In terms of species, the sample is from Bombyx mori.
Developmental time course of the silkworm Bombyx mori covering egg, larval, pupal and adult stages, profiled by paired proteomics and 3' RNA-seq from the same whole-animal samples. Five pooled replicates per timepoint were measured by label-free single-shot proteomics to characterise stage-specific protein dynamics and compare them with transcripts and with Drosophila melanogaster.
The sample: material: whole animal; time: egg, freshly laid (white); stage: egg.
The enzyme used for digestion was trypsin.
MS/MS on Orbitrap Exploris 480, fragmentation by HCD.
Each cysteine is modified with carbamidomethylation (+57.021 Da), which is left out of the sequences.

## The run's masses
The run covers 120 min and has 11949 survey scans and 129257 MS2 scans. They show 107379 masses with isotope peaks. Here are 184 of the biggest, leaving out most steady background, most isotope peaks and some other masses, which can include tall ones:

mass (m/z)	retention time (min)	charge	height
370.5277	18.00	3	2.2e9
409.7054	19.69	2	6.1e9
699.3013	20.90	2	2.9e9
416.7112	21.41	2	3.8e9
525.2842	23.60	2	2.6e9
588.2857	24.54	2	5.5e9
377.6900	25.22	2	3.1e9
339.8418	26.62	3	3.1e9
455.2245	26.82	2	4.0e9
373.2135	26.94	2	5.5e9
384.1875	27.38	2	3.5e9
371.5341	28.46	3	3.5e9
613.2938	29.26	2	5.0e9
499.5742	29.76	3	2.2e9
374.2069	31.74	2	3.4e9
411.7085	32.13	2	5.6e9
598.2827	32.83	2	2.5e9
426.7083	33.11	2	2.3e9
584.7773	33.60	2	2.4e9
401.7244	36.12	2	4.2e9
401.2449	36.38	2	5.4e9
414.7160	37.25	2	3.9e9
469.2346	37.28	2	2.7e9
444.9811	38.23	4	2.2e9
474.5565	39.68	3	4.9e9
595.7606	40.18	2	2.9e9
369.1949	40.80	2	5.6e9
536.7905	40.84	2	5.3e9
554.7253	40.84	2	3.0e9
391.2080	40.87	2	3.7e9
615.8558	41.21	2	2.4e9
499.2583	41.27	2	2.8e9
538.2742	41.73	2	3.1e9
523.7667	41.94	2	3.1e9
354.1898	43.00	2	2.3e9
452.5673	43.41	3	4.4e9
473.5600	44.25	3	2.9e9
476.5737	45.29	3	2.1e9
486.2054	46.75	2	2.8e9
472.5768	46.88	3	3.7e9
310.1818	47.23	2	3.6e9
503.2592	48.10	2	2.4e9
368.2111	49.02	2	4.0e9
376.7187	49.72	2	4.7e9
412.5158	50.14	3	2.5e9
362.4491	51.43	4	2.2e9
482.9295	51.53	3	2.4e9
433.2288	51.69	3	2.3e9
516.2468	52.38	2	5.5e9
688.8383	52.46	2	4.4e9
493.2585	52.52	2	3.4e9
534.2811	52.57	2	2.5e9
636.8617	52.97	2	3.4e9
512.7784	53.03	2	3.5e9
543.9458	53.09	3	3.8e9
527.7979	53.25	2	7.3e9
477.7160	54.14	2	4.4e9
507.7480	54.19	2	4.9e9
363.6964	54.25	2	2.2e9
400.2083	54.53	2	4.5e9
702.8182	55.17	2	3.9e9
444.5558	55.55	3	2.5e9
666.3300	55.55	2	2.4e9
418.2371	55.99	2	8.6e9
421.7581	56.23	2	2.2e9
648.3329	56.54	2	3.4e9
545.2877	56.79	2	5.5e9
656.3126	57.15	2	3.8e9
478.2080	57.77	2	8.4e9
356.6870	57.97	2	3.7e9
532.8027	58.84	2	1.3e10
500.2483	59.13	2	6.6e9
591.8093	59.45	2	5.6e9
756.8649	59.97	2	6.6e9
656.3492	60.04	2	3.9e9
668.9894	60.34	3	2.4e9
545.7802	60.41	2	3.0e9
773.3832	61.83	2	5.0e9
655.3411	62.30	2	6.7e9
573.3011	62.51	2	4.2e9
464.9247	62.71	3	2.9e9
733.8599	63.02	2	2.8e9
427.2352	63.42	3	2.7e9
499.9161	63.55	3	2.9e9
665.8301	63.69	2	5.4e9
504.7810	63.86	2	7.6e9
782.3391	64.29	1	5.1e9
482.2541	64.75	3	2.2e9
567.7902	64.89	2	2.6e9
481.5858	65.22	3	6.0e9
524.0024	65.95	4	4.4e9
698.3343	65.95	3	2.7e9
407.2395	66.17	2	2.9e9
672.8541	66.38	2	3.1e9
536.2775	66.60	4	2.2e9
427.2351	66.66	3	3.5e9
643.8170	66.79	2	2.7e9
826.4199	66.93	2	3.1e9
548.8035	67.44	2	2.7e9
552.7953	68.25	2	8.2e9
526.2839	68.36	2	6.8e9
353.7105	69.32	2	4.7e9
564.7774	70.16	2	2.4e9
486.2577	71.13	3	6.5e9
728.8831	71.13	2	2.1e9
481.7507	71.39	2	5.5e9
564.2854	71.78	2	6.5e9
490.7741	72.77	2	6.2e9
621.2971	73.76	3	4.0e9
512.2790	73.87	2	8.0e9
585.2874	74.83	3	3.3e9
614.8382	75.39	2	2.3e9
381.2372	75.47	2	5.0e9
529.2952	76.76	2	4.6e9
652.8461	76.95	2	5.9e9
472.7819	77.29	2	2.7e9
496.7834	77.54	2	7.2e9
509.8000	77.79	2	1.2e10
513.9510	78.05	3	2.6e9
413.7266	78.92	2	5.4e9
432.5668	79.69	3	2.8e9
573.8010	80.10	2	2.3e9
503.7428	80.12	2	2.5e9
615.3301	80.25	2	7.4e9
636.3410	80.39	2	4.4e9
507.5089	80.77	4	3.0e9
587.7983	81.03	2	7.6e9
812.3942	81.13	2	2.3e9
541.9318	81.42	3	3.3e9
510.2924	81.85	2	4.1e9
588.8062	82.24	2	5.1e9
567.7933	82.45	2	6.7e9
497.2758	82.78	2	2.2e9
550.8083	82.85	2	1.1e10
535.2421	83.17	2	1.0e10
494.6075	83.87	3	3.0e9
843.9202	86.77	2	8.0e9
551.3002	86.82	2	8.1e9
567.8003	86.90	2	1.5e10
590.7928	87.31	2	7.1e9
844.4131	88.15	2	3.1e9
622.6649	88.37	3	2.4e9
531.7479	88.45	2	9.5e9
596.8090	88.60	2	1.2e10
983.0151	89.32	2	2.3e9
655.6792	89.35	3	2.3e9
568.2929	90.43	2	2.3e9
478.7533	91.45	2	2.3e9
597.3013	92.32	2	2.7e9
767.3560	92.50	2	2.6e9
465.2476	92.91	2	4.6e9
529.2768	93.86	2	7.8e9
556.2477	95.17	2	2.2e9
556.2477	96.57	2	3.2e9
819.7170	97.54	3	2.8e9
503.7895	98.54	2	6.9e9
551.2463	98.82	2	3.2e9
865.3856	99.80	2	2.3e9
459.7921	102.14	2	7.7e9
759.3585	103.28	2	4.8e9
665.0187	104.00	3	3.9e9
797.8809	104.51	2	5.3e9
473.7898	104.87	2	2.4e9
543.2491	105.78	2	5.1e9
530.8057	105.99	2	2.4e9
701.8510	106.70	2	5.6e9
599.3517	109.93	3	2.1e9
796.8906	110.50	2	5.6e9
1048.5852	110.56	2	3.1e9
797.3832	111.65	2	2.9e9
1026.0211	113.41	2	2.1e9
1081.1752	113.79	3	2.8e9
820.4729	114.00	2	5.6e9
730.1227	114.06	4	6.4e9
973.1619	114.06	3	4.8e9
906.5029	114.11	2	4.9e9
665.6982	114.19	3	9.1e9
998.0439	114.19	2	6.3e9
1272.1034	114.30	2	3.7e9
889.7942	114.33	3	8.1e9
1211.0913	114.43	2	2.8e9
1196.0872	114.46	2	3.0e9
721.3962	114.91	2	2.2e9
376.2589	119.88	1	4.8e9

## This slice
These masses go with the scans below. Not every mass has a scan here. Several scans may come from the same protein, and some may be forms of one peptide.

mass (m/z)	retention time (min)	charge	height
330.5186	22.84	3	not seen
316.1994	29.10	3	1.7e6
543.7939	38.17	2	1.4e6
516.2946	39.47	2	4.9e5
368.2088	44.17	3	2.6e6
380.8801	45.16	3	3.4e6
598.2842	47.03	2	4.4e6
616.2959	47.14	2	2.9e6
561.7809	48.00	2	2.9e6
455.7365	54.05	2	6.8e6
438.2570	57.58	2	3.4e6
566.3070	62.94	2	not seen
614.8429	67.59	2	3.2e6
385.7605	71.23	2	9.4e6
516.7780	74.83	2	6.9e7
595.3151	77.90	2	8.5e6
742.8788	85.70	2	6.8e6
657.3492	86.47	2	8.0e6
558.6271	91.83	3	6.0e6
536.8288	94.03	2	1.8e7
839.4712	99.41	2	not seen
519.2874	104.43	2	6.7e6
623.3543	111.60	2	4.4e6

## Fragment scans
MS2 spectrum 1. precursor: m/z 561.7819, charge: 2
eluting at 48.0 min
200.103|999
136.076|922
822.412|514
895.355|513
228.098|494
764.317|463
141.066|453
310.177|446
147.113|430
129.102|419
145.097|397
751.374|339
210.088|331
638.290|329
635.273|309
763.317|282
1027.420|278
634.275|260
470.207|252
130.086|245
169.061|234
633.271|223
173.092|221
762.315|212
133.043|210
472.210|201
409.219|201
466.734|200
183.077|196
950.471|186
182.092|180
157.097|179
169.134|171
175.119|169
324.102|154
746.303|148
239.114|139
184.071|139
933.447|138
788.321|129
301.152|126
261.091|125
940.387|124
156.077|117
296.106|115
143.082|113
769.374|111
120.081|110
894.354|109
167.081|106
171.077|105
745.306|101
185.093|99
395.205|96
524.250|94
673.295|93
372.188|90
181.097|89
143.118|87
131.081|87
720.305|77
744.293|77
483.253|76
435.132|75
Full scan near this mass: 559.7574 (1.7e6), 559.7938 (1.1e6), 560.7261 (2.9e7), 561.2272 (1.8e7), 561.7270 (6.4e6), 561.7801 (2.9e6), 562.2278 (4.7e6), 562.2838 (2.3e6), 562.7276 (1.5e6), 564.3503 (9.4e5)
Assigned peaks: 822.412 y7+ | 145.097 a2+ | 751.374 y6+ | 638.290 y5+ | 173.092 b2+ | 409.219 y3+ | 466.734 y8-H2O++ | 950.471 y8+ | 175.119 y1+ | 933.447 y8-NH3+ | 301.152 b3+ | 120.081 F immonium | 524.250 y4+ | 372.188 b4+
Best candidate: TAQAINDFSR, probability 99%

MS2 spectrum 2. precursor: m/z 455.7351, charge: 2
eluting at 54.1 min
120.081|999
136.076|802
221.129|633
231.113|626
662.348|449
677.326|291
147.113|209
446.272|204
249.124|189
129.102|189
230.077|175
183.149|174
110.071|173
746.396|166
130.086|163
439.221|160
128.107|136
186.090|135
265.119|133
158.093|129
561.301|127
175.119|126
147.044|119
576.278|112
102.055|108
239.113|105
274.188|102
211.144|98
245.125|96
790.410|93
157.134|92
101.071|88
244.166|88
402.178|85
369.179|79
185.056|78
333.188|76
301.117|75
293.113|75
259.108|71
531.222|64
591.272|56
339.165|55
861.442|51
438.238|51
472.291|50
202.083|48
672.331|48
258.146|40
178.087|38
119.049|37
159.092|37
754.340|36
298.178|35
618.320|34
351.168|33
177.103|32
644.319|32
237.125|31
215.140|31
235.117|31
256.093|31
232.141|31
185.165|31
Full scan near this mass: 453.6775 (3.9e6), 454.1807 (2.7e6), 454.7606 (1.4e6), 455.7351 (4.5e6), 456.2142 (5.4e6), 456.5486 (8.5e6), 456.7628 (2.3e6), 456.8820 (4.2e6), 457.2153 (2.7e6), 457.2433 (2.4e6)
Assigned peaks: 120.081 F immonium | 221.129 a2+ | 231.113 b2-H2O+ | 662.348 y6+ | 446.272 y4+ | 249.124 b2+ | 158.093 y1-NH3+ | 561.301 y5+ | 175.119 y1+ | 333.188 y3+ | 232.141 y2+
Best candidate: TFTDLTGR, probability 99%
Likely interfering peptide: EFDNAITHYEK, 3+, precursor 456.21. Ions: 147.113 y1+ | 439.221 y3+ | 576.278 y4+ | 677.326 y5+ | 790.410 y6+ | 861.442 y7+

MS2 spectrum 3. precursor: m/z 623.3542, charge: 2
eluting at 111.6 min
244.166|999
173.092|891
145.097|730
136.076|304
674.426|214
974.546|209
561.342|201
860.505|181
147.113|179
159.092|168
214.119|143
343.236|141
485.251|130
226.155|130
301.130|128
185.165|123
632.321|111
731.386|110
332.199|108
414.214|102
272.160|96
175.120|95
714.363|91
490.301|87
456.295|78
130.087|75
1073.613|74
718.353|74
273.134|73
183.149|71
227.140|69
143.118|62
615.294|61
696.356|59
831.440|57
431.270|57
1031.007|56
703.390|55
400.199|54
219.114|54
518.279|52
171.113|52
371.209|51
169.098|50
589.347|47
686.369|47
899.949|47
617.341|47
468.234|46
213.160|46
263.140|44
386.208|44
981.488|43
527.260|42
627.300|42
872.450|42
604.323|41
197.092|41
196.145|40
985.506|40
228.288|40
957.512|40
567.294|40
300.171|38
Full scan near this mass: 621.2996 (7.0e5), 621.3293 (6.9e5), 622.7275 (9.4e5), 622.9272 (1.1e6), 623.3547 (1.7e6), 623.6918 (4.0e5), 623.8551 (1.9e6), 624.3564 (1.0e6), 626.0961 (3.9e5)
Assigned peaks: 244.166 y2+ | 173.092 b2+ | 145.097 a2+ | 674.426 y6+ | 974.546 y8+ | 561.342 y5+ | 860.505 y7+ | 147.113 y1+ | 159.092 W immonium | 214.119 int. VN | 343.236 y3+ | 485.251 int. NWLA | 226.155 y2-H2O+ | 301.130 int. NW | 332.199 int. LAF | 414.214 int. NWL | 272.160 b3+ | 490.301 y4+ | 130.087 y1-NH3+ | 1073.613 y9+ | 273.134 int. NW-CO | 227.140 y2-NH3+ | 143.118 int. AV-CO | 400.199 int. VNW | 219.114 int. AF | 518.279 int. WLAF | 171.113 int. AV | 371.209 int. WLA | 386.208 b4+ | 985.506 b9-NH3+ | 957.512 y8-NH3+ | 300.171 int. WL
Best candidate: TAVNWLAFVPK, probability 99%

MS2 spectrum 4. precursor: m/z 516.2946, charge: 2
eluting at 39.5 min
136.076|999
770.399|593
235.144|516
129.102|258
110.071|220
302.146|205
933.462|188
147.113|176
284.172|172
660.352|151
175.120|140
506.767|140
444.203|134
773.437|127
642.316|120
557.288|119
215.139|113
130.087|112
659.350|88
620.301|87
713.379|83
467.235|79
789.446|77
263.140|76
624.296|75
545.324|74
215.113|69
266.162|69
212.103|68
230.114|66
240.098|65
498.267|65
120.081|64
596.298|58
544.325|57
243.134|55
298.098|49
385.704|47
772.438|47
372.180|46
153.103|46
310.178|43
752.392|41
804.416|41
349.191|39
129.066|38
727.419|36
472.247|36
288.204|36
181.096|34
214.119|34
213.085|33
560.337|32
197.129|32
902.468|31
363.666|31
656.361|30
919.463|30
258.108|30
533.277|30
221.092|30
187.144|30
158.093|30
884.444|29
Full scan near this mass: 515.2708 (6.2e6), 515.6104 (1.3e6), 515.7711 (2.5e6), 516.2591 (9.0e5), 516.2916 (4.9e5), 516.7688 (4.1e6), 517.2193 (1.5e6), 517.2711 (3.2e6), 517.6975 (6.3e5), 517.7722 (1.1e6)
Assigned peaks: 129.102 y1-H2O+ | 147.113 y1+ | 215.139 a2+ | 130.087 y1-NH3+ | 713.379 b6+ | 789.446 y7+ | 243.134 b2+ | 472.247 b4+ | 560.337 y5+
Best candidate: LETQLQTAK, probability 90%
Likely interfering peptide: VYGGVLCHK, 2+, precursor 516.77. Ions: 263.140 b2+ | 284.172 y2+ | 444.203 y3+ | 557.288 y4+ | 770.399 y7+ | 933.462 y8+

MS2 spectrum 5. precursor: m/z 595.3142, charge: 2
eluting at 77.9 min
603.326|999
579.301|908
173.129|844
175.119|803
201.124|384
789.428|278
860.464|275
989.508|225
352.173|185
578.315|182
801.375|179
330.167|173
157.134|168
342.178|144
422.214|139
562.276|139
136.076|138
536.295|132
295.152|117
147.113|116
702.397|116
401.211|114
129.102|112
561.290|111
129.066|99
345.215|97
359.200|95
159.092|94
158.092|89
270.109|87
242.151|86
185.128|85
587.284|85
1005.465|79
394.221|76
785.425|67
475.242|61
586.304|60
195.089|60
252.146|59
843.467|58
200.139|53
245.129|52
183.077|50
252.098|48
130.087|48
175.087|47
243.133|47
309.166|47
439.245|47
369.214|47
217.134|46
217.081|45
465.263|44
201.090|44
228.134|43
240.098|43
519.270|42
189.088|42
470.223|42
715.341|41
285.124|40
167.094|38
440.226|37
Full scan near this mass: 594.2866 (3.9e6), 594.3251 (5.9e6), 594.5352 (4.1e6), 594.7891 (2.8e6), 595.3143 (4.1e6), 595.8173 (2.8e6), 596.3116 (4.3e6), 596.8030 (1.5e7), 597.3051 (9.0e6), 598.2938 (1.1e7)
Assigned peaks: 603.326 y5+ | 173.129 a2+ | 175.119 y1+ | 201.124 b2+ | 789.428 y7+ | 860.464 y8+ | 989.508 y9+ | 330.167 b3+ | 342.178 y3-NH3+ | 702.397 y6+ | 359.200 y3+ | 158.092 y1-NH3+ | 586.304 prec-H2O++ | 245.129 int. PF | 243.133 int. LE | 217.134 int. PF-CO | 470.223 b5-H2O+
Best candidate: SLEASVPFPSR, probability 99%

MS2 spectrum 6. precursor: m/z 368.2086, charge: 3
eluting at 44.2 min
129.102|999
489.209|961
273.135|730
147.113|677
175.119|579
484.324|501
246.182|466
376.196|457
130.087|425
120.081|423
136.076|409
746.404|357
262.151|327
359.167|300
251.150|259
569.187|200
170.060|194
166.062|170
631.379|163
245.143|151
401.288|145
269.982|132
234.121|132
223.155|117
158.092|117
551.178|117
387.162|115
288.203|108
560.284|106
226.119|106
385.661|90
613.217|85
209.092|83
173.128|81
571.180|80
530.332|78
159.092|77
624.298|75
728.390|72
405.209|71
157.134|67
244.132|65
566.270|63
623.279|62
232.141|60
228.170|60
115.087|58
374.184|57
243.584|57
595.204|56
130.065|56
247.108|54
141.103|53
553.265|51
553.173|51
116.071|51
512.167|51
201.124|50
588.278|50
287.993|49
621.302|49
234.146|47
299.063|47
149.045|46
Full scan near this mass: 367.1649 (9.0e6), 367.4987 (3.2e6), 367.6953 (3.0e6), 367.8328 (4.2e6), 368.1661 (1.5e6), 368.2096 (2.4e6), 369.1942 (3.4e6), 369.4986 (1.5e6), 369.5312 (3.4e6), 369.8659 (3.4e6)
Assigned peaks: 175.119 y1+ | 746.404 y6+ | 631.379 y5+ | 401.288 y3+ | 158.092 y1-NH3+ | 288.203 y2+ | 530.332 y4+ | 728.390 y6-H2O+ | 201.124 a2+
Best candidate: IDKDTELIR, probability 90%

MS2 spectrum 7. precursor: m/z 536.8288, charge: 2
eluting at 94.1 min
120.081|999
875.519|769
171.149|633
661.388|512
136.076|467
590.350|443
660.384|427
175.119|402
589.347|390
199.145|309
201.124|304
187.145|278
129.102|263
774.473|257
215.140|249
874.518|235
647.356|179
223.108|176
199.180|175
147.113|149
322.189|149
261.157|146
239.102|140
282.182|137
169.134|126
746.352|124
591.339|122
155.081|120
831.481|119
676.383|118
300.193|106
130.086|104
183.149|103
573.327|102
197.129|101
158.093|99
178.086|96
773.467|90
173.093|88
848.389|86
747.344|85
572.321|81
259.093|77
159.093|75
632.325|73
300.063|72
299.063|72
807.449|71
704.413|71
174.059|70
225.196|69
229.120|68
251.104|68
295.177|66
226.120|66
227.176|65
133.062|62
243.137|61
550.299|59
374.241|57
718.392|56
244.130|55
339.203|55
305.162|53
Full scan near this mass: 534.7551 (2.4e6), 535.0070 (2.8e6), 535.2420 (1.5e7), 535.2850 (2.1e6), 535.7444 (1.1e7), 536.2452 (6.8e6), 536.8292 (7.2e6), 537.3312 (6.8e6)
Assigned peaks: 120.081 F immonium | 171.149 a2+ | 660.384 y6+ | 175.119 y1+ | 589.347 y5+ | 199.145 b2+ | 874.518 y8+ | 322.189 y2+ | 282.182 b3-H2O+ | 300.193 b3+ | 158.093 y1-NH3+ | 773.467 y7+ | 572.321 y5-NH3+ | 295.177 y5++ | 226.120 int. APG | 339.203 int. IAPG | 305.162 y2-NH3+
Best candidate: VVTIAPGLFR, probability 99%

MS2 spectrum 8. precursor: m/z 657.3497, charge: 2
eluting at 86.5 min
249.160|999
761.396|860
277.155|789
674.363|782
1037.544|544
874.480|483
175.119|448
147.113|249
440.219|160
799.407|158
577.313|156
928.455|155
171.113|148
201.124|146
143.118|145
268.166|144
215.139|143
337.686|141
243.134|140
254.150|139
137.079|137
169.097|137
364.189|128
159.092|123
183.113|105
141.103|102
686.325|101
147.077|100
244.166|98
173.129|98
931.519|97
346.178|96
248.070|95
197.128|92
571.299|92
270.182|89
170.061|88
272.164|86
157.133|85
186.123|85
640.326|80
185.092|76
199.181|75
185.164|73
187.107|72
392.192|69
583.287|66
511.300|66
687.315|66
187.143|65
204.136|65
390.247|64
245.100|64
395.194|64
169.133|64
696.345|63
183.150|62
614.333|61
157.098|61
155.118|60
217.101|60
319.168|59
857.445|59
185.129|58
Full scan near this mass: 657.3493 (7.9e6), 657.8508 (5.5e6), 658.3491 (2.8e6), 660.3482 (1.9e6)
Assigned peaks: 249.160 a2+ | 761.396 y7+ | 277.155 b2+ | 674.363 y6+ | 1037.544 y9+ | 874.480 y8+ | 175.119 y1+ | 440.219 b3+ | 577.313 y5+ | 201.124 int. LS | 337.686 y6++ | 169.097 int. PA | 364.189 int. YLS | 183.113 int. LS-H2O | 141.103 int. PA-CO | 173.129 int. LS-CO | 346.178 int. YLS-H2O | 185.092 int. SP | 392.192 y3-NH3+ | 157.098 int. SP-CO | 857.445 y8-NH3+
Best candidate: YLYLSPPAYAR, probability 99%

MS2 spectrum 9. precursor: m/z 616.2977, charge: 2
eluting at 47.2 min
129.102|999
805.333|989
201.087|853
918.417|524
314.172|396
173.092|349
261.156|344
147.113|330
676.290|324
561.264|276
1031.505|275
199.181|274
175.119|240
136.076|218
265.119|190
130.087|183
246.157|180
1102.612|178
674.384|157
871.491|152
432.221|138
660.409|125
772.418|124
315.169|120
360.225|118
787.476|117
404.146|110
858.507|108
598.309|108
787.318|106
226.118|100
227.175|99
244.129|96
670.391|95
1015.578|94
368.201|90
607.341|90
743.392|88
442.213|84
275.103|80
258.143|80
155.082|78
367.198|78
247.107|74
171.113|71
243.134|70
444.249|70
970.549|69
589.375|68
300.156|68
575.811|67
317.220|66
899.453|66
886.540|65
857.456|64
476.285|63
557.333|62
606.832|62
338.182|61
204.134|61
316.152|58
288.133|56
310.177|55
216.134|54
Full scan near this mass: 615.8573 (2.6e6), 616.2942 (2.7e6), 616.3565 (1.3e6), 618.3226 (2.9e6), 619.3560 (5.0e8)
Assigned peaks: 805.333 y7+ | 201.087 b2+ | 918.417 y8+ | 314.172 b3+ | 173.092 a2+ | 676.290 y6+ | 561.264 y5+ | 1031.505 y9+ | 199.181 int. LI-CO | 175.119 y1+ | 246.157 y2+ | 432.221 y4+ | 787.318 y7-H2O+ | 227.175 int. LI | 243.134 int. EL
Best candidate: AELIEDEGEAR, probability 90%
Likely interfering peptide: KSEVITNVVNK, 2+, precursor 615.86. Ions: 147.113 y1+ | 216.134 b2+ | 261.156 y2+ | 360.225 y3+ | 444.249 b4+ | 557.333 b5+ | 674.384 y6+ | 772.418 b7+ | 871.491 b8+ | 886.540 y8+ | 1015.578 y9+ | 1102.612 y10+

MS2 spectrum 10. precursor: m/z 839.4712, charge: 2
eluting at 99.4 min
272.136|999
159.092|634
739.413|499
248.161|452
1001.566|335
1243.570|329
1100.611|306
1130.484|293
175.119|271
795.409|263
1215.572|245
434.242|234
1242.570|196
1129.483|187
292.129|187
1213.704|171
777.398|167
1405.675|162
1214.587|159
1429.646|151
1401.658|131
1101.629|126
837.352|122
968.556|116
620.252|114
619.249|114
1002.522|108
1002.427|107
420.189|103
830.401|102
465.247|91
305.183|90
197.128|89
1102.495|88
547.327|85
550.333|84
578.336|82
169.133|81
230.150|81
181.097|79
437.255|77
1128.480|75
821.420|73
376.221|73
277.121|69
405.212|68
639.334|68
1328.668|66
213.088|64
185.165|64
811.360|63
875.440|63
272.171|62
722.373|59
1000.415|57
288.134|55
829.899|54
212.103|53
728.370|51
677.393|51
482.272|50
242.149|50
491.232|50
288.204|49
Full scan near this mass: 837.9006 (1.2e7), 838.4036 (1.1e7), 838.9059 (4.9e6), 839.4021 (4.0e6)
Assigned peaks: 739.413 y7+ | 1100.611 y10+ | 175.119 y1+ | 1213.704 y11+ | 465.247 b6+ | 550.333 a7+ | 578.336 b7+ | 437.255 a6+ | 212.103 b3+ | 677.393 b8+ | 288.204 y2+
Best candidate: GPGGPVLVYVPPGAELR, probability 90%

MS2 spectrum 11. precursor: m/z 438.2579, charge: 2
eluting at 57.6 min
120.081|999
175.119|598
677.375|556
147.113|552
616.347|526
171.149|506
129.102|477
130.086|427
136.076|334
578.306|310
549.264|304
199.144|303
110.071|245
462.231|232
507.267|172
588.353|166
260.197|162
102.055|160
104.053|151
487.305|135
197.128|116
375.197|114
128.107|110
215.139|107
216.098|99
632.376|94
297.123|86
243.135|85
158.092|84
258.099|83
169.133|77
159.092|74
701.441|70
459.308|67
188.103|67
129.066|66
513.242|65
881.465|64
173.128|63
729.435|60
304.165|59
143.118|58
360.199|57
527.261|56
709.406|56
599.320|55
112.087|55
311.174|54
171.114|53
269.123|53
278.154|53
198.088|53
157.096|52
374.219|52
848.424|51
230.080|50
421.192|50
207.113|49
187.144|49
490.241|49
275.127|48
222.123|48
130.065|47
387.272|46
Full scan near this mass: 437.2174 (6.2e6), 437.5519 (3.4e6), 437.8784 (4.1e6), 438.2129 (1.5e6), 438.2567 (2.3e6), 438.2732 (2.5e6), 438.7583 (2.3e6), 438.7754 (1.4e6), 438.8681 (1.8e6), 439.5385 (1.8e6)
Assigned peaks: 120.081 F immonium | 175.119 y1+ | 677.375 y6+ | 171.149 a2+ | 578.306 y5+ | 199.144 b2+ | 507.267 y4+ | 158.092 y1-NH3+ | 360.199 y3+ | 112.087 R-NH3 immonium | 490.241 y4-NH3+
Best candidate: VVVAFGQR, probability 90%

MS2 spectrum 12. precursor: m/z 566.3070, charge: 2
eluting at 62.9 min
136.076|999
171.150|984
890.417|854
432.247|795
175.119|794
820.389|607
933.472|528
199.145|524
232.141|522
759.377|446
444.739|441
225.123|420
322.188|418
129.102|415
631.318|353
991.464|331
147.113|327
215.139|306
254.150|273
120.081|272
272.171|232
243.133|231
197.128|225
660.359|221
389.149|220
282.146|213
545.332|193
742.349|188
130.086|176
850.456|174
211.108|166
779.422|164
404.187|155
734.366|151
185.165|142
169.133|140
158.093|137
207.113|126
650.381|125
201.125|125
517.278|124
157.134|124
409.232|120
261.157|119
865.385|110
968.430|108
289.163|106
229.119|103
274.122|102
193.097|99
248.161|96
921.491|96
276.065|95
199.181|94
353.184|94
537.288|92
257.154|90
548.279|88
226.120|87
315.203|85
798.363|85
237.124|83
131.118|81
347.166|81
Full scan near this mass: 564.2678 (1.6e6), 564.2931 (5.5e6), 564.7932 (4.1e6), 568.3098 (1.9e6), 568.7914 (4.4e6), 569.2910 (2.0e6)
Assigned peaks: 171.150 a2+ | 432.247 y4+ | 820.389 y7+ | 933.472 y8+ | 199.145 b2+ | 129.102 y1-H2O+ | 147.113 y1+ | 660.359 y6+ | 389.149 int. ICD | 545.332 y5+ | 130.086 y1-NH3+ | 248.161 y2+
Best candidate: VVICDLPSTK, probability 99%

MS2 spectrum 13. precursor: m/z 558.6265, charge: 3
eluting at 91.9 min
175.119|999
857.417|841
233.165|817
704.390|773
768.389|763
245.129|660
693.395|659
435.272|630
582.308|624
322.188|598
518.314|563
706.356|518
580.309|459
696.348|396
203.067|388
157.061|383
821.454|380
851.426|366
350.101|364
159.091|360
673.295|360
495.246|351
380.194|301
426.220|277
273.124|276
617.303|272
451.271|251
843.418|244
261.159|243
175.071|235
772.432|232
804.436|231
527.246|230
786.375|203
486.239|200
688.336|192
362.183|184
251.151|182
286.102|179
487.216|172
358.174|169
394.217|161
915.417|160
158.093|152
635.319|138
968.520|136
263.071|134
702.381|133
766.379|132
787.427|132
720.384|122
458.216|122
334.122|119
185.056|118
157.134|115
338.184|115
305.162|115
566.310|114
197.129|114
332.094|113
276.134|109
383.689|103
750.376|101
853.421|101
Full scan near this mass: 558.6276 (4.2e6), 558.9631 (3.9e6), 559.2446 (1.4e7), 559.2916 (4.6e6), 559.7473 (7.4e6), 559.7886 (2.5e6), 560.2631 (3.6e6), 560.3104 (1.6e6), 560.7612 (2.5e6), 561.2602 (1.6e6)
Assigned peaks: 175.119 y1+ | 693.395 y5+ | 706.356 b7+ | 580.309 y4+ | 821.454 y6+ | 380.194 b3+ | 617.303 b6-H2O+ | 451.271 y3+ | 804.436 y6-NH3+ | 688.336 b7-H2O+ | 362.183 b3-H2O+ | 251.151 b2+ | 158.093 y1-NH3+ | 635.319 b6+ | 968.520 y7+ | 338.184 y2+ | 750.376 b13++ | 853.421 b8+
Best candidate: HLEPASAFQLELYR, probability 99%
Likely interfering peptide: SDM[Oxidation]WM[Oxidation]IFR, 2+, precursor 559.24. Ions: 203.067 b2+ | 322.188 y2+ | 350.101 b3+ | 435.272 y3+ | 582.308 y4+ | 768.389 y5+

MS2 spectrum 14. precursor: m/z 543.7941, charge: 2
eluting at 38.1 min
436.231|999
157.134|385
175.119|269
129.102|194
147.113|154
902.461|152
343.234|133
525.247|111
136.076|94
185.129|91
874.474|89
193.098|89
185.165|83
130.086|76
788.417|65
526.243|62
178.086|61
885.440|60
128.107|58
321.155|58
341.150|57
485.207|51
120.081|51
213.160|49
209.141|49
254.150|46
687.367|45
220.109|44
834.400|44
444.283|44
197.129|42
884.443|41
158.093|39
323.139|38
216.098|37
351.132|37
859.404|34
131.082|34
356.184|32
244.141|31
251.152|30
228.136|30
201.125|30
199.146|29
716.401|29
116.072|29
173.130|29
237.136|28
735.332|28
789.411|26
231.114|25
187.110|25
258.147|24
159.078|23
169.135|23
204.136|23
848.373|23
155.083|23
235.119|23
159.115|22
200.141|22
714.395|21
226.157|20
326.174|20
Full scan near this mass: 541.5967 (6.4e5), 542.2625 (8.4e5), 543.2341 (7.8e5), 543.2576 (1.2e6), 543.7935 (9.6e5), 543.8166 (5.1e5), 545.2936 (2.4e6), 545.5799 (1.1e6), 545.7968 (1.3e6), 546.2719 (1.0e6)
Assigned peaks: 157.134 a2+ | 129.102 y1-H2O+ | 147.113 y1+ | 902.461 y8+ | 343.234 y3+ | 185.129 b2+ | 130.086 y1-NH3+ | 788.417 y7+ | 885.440 y8-NH3+ | 687.367 y6+ | 444.283 y4+ | 884.443 y8-H2O+
Best candidate: AINTNETPVK, probability 95%

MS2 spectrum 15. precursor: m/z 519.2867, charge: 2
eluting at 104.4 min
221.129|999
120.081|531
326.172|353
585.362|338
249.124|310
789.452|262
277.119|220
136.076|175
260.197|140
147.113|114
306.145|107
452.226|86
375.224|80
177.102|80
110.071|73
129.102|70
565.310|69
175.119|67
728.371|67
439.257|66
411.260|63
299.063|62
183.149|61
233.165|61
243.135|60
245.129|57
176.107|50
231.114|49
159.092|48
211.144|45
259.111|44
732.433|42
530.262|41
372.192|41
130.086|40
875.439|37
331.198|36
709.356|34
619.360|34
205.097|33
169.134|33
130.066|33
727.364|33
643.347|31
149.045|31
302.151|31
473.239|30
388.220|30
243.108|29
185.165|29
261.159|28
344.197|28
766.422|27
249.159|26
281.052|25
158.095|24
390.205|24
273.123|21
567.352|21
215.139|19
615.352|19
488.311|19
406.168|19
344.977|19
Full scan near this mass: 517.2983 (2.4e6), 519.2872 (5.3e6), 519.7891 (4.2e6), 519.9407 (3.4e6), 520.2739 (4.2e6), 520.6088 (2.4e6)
Assigned peaks: 221.129 a2+ | 120.081 F immonium | 326.172 int. PLD | 585.362 y5+ | 249.124 b2+ | 789.452 y7+ | 260.197 y2+ | 147.113 y1+ | 306.145 b3+ | 375.224 y3+ | 177.102 int. FG-CO | 129.102 y1-H2O+ | 439.257 int. PLDI | 183.149 int. PL-CO | 245.129 int. FP | 231.114 b2-H2O+ | 211.144 int. PL | 732.433 y6+ | 130.086 y1-NH3+ | 205.097 int. FG | 302.151 int. GFP | 473.239 int. FPLD | 567.352 y5-H2O+ | 488.311 y4+
Best candidate: TFGFPLDIK, probability 99%
Likely interfering peptide: LDNQVLFYIYNR, 3+, precursor 519.94. Ions: 175.119 y1+ | 452.226 y3+ | 565.310 y4+ | 728.371 y5+ | 875.439 y6+

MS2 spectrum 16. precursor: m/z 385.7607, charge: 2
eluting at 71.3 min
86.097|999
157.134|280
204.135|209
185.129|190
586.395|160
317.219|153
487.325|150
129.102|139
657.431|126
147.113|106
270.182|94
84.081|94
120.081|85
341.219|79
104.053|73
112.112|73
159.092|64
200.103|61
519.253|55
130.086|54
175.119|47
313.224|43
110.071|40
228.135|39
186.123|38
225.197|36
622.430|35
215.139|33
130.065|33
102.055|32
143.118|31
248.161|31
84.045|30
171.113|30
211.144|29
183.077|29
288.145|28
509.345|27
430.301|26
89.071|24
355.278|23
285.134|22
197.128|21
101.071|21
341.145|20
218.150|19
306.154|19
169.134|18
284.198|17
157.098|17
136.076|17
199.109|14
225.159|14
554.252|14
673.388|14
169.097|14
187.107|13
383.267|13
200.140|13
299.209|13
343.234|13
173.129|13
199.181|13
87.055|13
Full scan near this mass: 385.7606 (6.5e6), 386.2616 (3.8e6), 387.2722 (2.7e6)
Assigned peaks: 86.097 L/I immonium | 157.134 a2+ | 204.135 y2+ | 185.129 b2+ | 586.395 y6+ | 317.219 y3+ | 487.325 y5+ | 129.102 y1-H2O+ | 657.431 y7+ | 147.113 y1+ | 270.182 int. VGL | 84.081 K-NH3 immonium | 341.219 b4+ | 130.086 y1-NH3+ | 313.224 a4+ | 228.135 int. AVG | 186.123 y2-H2O+ | 143.118 int. AV-CO | 171.113 int. AV | 430.301 y4+ | 284.198 b3+ | 157.098 int. VG | 187.107 y2-NH3+ | 383.267 int. VGLI | 299.209 y3-H2O+
Best candidate: LAVGLIGK, probability 99%

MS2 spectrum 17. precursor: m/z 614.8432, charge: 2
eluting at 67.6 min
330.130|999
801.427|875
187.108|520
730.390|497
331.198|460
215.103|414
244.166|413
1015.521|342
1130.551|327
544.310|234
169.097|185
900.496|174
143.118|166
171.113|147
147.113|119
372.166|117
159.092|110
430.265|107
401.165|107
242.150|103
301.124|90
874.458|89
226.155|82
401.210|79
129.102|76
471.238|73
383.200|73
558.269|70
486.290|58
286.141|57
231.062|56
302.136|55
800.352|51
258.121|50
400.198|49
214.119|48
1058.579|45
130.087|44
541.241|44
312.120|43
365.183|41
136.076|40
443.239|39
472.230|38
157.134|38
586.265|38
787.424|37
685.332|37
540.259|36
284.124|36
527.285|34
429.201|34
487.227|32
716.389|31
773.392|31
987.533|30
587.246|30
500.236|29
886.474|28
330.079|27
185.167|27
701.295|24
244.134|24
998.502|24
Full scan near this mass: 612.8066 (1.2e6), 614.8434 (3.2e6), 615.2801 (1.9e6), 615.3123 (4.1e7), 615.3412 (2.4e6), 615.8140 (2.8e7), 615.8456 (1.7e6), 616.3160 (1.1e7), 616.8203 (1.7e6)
Assigned peaks: 143.118 a2+ | 171.113 b2+ | 147.113 y1+ | 242.150 b3+ | 874.458 y8+ | 129.102 y1-H2O+ | 486.290 y4+ | 1058.579 y10+ | 130.087 y1-NH3+ | 787.424 y7+ | 716.389 y6+ | 987.533 y9+
Best candidate: AVALSAETPEIK, probability 90%
Likely interfering peptide: VDDVAWNVSPK, 2+, precursor 615.31. Ions: 215.103 b2+ | 244.166 y2+ | 330.130 b3+ | 331.198 y3+ | 429.201 b4+ | 430.265 y4+ | 500.236 b5+ | 544.310 y5+ | 730.390 y6+ | 801.427 y7+ | 900.496 y8+ | 1015.521 y9+ | 1130.551 y10+

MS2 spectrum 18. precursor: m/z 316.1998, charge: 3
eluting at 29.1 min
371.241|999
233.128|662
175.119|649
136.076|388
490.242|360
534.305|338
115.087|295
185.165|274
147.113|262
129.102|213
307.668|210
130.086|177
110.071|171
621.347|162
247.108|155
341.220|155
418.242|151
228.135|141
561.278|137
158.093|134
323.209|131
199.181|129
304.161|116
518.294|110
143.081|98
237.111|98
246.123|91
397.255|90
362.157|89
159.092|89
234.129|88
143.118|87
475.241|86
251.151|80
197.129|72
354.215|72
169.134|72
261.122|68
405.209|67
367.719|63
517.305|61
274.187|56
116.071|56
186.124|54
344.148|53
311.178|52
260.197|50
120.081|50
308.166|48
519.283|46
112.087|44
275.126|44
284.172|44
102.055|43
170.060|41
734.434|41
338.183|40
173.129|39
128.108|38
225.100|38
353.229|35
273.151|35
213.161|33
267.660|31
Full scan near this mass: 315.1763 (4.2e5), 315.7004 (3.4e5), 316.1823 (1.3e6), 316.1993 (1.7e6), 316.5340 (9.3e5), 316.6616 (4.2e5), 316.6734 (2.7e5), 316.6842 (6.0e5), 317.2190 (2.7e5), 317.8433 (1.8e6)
Assigned peaks: 534.305 y4+ | 185.165 a2+ | 147.113 y1+ | 129.102 y1-H2O+ | 130.086 y1-NH3+ | 110.071 H immonium | 621.347 y5+ | 397.255 y3+ | 367.719 y6++ | 311.178 y5++ | 260.197 y2+ | 734.434 y6+ | 213.161 b2+ | 267.660 y4++
Best candidate: VILSHHLK, probability 99%

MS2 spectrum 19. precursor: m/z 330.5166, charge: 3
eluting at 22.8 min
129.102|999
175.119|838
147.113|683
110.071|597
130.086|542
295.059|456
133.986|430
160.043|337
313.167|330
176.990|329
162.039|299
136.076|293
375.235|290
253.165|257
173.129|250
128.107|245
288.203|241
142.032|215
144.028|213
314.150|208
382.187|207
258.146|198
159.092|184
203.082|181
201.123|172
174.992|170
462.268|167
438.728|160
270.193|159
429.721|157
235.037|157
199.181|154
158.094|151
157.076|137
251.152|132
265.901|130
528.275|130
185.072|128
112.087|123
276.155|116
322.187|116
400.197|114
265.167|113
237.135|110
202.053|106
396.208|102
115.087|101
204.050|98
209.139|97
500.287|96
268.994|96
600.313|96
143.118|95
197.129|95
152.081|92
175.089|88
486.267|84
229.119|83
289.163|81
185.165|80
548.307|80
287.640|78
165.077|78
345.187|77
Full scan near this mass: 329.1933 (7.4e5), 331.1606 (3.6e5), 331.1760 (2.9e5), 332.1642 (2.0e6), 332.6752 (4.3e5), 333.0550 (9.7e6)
Assigned peaks: 175.119 y1+ | 375.235 y3+ | 253.165 b2-NH3+ | 288.203 y2+ | 462.268 y4+ | 438.728 y7++ | 270.193 b2+ | 429.721 y7-H2O++ | 158.094 y1-NH3+ | 528.275 b4+ | 112.087 R-NH3 immonium | 500.287 a4+
Best candidate: IREESSIR, probability 90%

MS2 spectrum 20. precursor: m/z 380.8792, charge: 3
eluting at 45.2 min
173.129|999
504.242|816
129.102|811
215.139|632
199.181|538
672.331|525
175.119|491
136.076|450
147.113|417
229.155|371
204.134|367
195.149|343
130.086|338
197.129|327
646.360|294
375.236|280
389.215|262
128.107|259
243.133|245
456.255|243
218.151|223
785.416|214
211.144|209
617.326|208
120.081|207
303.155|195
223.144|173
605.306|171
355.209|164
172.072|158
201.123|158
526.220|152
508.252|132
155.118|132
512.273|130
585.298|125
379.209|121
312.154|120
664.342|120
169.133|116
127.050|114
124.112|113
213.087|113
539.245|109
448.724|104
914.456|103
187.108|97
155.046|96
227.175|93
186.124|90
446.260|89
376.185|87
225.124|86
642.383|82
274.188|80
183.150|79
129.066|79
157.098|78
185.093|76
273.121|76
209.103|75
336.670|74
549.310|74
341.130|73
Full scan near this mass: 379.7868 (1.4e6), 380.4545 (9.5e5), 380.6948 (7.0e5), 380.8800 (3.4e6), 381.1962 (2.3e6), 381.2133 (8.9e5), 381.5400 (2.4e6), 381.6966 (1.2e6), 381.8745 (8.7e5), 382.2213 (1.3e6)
Assigned peaks: 129.102 y1-H2O+ | 199.181 a2+ | 672.331 y6+ | 147.113 y1+ | 130.086 y1-NH3+ | 456.255 y4+ | 218.151 y2+ | 785.416 y7+ | 355.209 y3+ | 201.123 y2-NH3+ | 585.298 y5+ | 448.724 y8-H2O++ | 914.456 y8+ | 227.175 b2+ | 336.670 y6++
Best candidate: IIELSETHAK, probability 99%

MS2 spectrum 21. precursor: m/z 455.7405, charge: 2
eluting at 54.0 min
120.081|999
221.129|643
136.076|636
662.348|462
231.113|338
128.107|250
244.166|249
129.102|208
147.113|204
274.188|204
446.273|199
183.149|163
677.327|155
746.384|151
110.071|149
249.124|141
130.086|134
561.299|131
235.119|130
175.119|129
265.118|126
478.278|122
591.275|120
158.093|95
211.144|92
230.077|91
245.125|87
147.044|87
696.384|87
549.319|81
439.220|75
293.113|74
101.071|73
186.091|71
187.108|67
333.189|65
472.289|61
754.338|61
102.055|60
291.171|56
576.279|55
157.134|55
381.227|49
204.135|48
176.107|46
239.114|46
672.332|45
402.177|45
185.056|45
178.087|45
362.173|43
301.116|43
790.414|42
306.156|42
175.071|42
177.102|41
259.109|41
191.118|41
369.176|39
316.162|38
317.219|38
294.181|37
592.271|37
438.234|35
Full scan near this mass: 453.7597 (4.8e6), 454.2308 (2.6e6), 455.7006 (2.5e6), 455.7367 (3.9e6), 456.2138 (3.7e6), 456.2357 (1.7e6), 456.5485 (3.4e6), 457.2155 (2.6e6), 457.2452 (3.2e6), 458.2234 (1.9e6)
The same precursor as scan 2 and at about the same time. The peaks in common include scan 2's b2+, y1+, y3+, y4+, y5+ and y6+.
Assigned peaks: 120.081 F immonium | 221.129 a2+ | 662.348 y6+ | 231.113 b2-H2O+ | 446.273 y4+ | 249.124 b2+ | 561.299 y5+ | 175.119 y1+ | 158.093 y1-NH3+ | 333.189 y3+ | 316.162 y3-NH3+
Best candidate: TFTDLTGR, probability 90%

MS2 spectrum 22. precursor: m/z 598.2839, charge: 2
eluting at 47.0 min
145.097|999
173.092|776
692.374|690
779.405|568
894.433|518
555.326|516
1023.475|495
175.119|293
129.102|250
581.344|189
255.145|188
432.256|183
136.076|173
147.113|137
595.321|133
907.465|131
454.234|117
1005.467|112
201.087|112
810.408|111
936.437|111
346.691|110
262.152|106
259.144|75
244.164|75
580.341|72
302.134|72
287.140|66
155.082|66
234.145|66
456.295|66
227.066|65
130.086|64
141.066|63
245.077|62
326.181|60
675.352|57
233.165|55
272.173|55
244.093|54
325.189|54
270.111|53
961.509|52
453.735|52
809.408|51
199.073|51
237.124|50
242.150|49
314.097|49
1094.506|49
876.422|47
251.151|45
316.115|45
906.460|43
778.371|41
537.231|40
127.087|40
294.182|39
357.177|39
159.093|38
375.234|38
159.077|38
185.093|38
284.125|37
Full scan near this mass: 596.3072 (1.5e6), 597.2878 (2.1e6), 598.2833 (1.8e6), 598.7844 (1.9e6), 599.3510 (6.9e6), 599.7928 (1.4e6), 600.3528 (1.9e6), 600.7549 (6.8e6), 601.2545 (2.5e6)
Assigned peaks: 145.097 a2+ | 173.092 b2+ | 692.374 y6+ | 779.405 y7+ | 894.433 y8+ | 1023.475 y9+ | 175.119 y1+ | 432.256 y4+ | 136.076 Y immonium | 595.321 y5+ | 1005.467 y9-H2O+ | 201.087 int. AE | 346.691 y6++ | 262.152 y2+ | 302.134 b3+ | 155.082 b2-H2O+ | 227.066 int. ED-H2O | 245.077 int. ED | 675.352 y6-NH3+ | 1094.506 y10+ | 876.422 y8-H2O+ | 316.115 int. AED | 375.234 y3+ | 185.093 int. SP | 284.125 b3-H2O+
Best candidate: TAEDSPYGLSR, probability 99%

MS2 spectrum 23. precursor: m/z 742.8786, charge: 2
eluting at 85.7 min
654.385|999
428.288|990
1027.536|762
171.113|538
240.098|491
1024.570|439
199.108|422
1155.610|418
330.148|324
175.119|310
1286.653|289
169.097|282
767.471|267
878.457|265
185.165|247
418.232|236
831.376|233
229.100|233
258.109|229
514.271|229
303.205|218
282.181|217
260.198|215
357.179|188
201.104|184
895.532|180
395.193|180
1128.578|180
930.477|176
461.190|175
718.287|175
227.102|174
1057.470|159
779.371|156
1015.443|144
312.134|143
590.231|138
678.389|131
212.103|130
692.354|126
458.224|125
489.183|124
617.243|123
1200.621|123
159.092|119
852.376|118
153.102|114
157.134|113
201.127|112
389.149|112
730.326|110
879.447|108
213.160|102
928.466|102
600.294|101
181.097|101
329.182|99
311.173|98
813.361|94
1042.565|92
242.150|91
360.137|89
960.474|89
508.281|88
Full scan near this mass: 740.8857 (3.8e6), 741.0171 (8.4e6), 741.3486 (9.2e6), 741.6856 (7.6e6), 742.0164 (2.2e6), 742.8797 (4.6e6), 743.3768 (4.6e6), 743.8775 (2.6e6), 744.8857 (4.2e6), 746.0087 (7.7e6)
Assigned peaks: 654.385 y6+ | 428.288 y4+ | 171.113 a2+ | 240.098 int. EQ-H2O | 1024.570 y9+ | 199.108 b2+ | 1155.610 y10+ | 330.148 b3+ | 1286.653 y11+ | 169.097 int. PA | 767.471 y7+ | 831.376 b7+ | 229.100 int. PM | 258.109 int. EQ | 282.181 int. PAI | 260.198 y2+ | 201.104 int. PM-CO | 895.532 y8+ | 395.193 int. PEPA | 461.190 b4+ | 718.287 b6+ | 227.102 int. PE | 1057.470 b9+ | 312.134 b3-H2O+ | 590.231 b5+ | 692.354 y12++ | 489.183 int. PMME | 617.243 int. PMMEQ | 389.149 int. MEQ | 730.326 int. PMMEQL | 181.097 b2-H2O+ | 813.361 b7-H2O+ | 242.150 int. QL | 508.281 int. PEPAI
Best candidate: TPMMEQLPEPAIK, probability 99%

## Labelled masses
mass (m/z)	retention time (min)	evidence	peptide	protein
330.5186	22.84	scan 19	IREESSIR	Flavin-containing monooxygenase (A0A8R2M236)
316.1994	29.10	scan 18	VILSHHLK	Flavin-containing monooxygenase (A0A8R2M236)
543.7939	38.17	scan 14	AINTNETPVK	Huntingtin-interacting protein 1 (A0A8R2C991)
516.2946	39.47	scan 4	LETQLQTAK	Huntingtin-interacting protein 1 (A0A8R2C991)
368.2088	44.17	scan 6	IDKDTELIR	Huntingtin-interacting protein 1 (A0A8R2C991)
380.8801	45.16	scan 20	IIELSETHAK	Huntingtin-interacting protein 1 (A0A8R2C991)
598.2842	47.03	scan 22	TAEDSPYGLSR	Lipase domain-containing protein (A0A8R1WJH7)
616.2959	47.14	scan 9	AELIEDEGEAR	Acetyl-CoA carboxylase (A0A8R2C8L4)
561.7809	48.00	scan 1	TAQAINDFSR	Acetyl-CoA carboxylase (A0A8R2C8L4)
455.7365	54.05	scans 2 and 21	TFTDLTGR	Lipase domain-containing protein (A0A8R1WJH7)
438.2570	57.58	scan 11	VVVAFGQR	Trafficking protein particle complex subunit (A0A8R1WHS5)
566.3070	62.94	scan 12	VVICDLPSTK	3-hydroxyacyl-CoA dehydrogenase type-2 (Q1HPX9)
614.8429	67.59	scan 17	AVALSAETPEIK	Huntingtin-interacting protein 1 (A0A8R2C991)
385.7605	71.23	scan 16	LAVGLIGK	3-hydroxyacyl-CoA dehydrogenase type-2 (Q1HPX9)
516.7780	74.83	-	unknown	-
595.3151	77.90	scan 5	SLEASVPFPSR	3-hydroxyacyl-CoA dehydrogenase type-2 (Q1HPX9)
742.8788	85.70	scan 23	TPMMEQLPEPAIK	3-hydroxyacyl-CoA dehydrogenase type-2 (Q1HPX9)
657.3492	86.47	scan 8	YLYLSPPAYAR	Acetyl-CoA carboxylase (A0A8R2C8L4)
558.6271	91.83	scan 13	HLEPASAFQLELYR	Acetyl-CoA carboxylase (A0A8R2C8L4)
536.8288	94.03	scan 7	VVTIAPGLFR	3-hydroxyacyl-CoA dehydrogenase type-2 (Q1HPX9)
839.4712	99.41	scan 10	GPGGPVLVYVPPGAELR	Acetyl-CoA carboxylase (A0A8R2C8L4)
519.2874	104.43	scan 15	TFGFPLDIK	Trafficking protein particle complex subunit (A0A8R1WHS5)
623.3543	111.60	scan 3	TAVNWLAFVPK	Acetyl-CoA carboxylase (A0A8R2C8L4)

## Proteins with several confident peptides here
- Scans 1, 3, 8, 9, 10 and 13: 6 peptides of Acetyl-CoA carboxylase (A0A8R2C8L4). These scans cover residues 1410-1423, 1790-1800, 1809-1819, 1934-1944, 2059-2068 and 2106-2122 of its 2400 residues.
- Scans 2, 21 and 22: 2 peptides of Lipase domain-containing protein (A0A8R1WJH7). These scans cover residues 206-213 and 340-350 of its 371 residues.
- Scans 4, 6, 14, 17 and 20: 5 peptides of Huntingtin-interacting protein 1 (A0A8R2C991). These scans cover residues 35-44, 389-397, 407-418, 575-583 and 613-622 of its 1515 residues.
- Scans 5, 7, 12, 16 and 23: 5 peptides of 3-hydroxyacyl-CoA dehydrogenase type-2 (732961, Q1HPX9). These scans cover residues 31-40, 125-132 and 187-220 of its 255 residues.
- Scans 11 and 15: 2 peptides of Trafficking protein particle complex subunit (101737953, A0A8R1WHS5). These scans cover residues 31-39 and 47-54 of its 217 residues.
- Scans 18 and 19: 2 peptides of Flavin-containing monooxygenase (100462672, A0A8R2M236). These scans cover residues 216-223 and 391-398 of its 427 residues.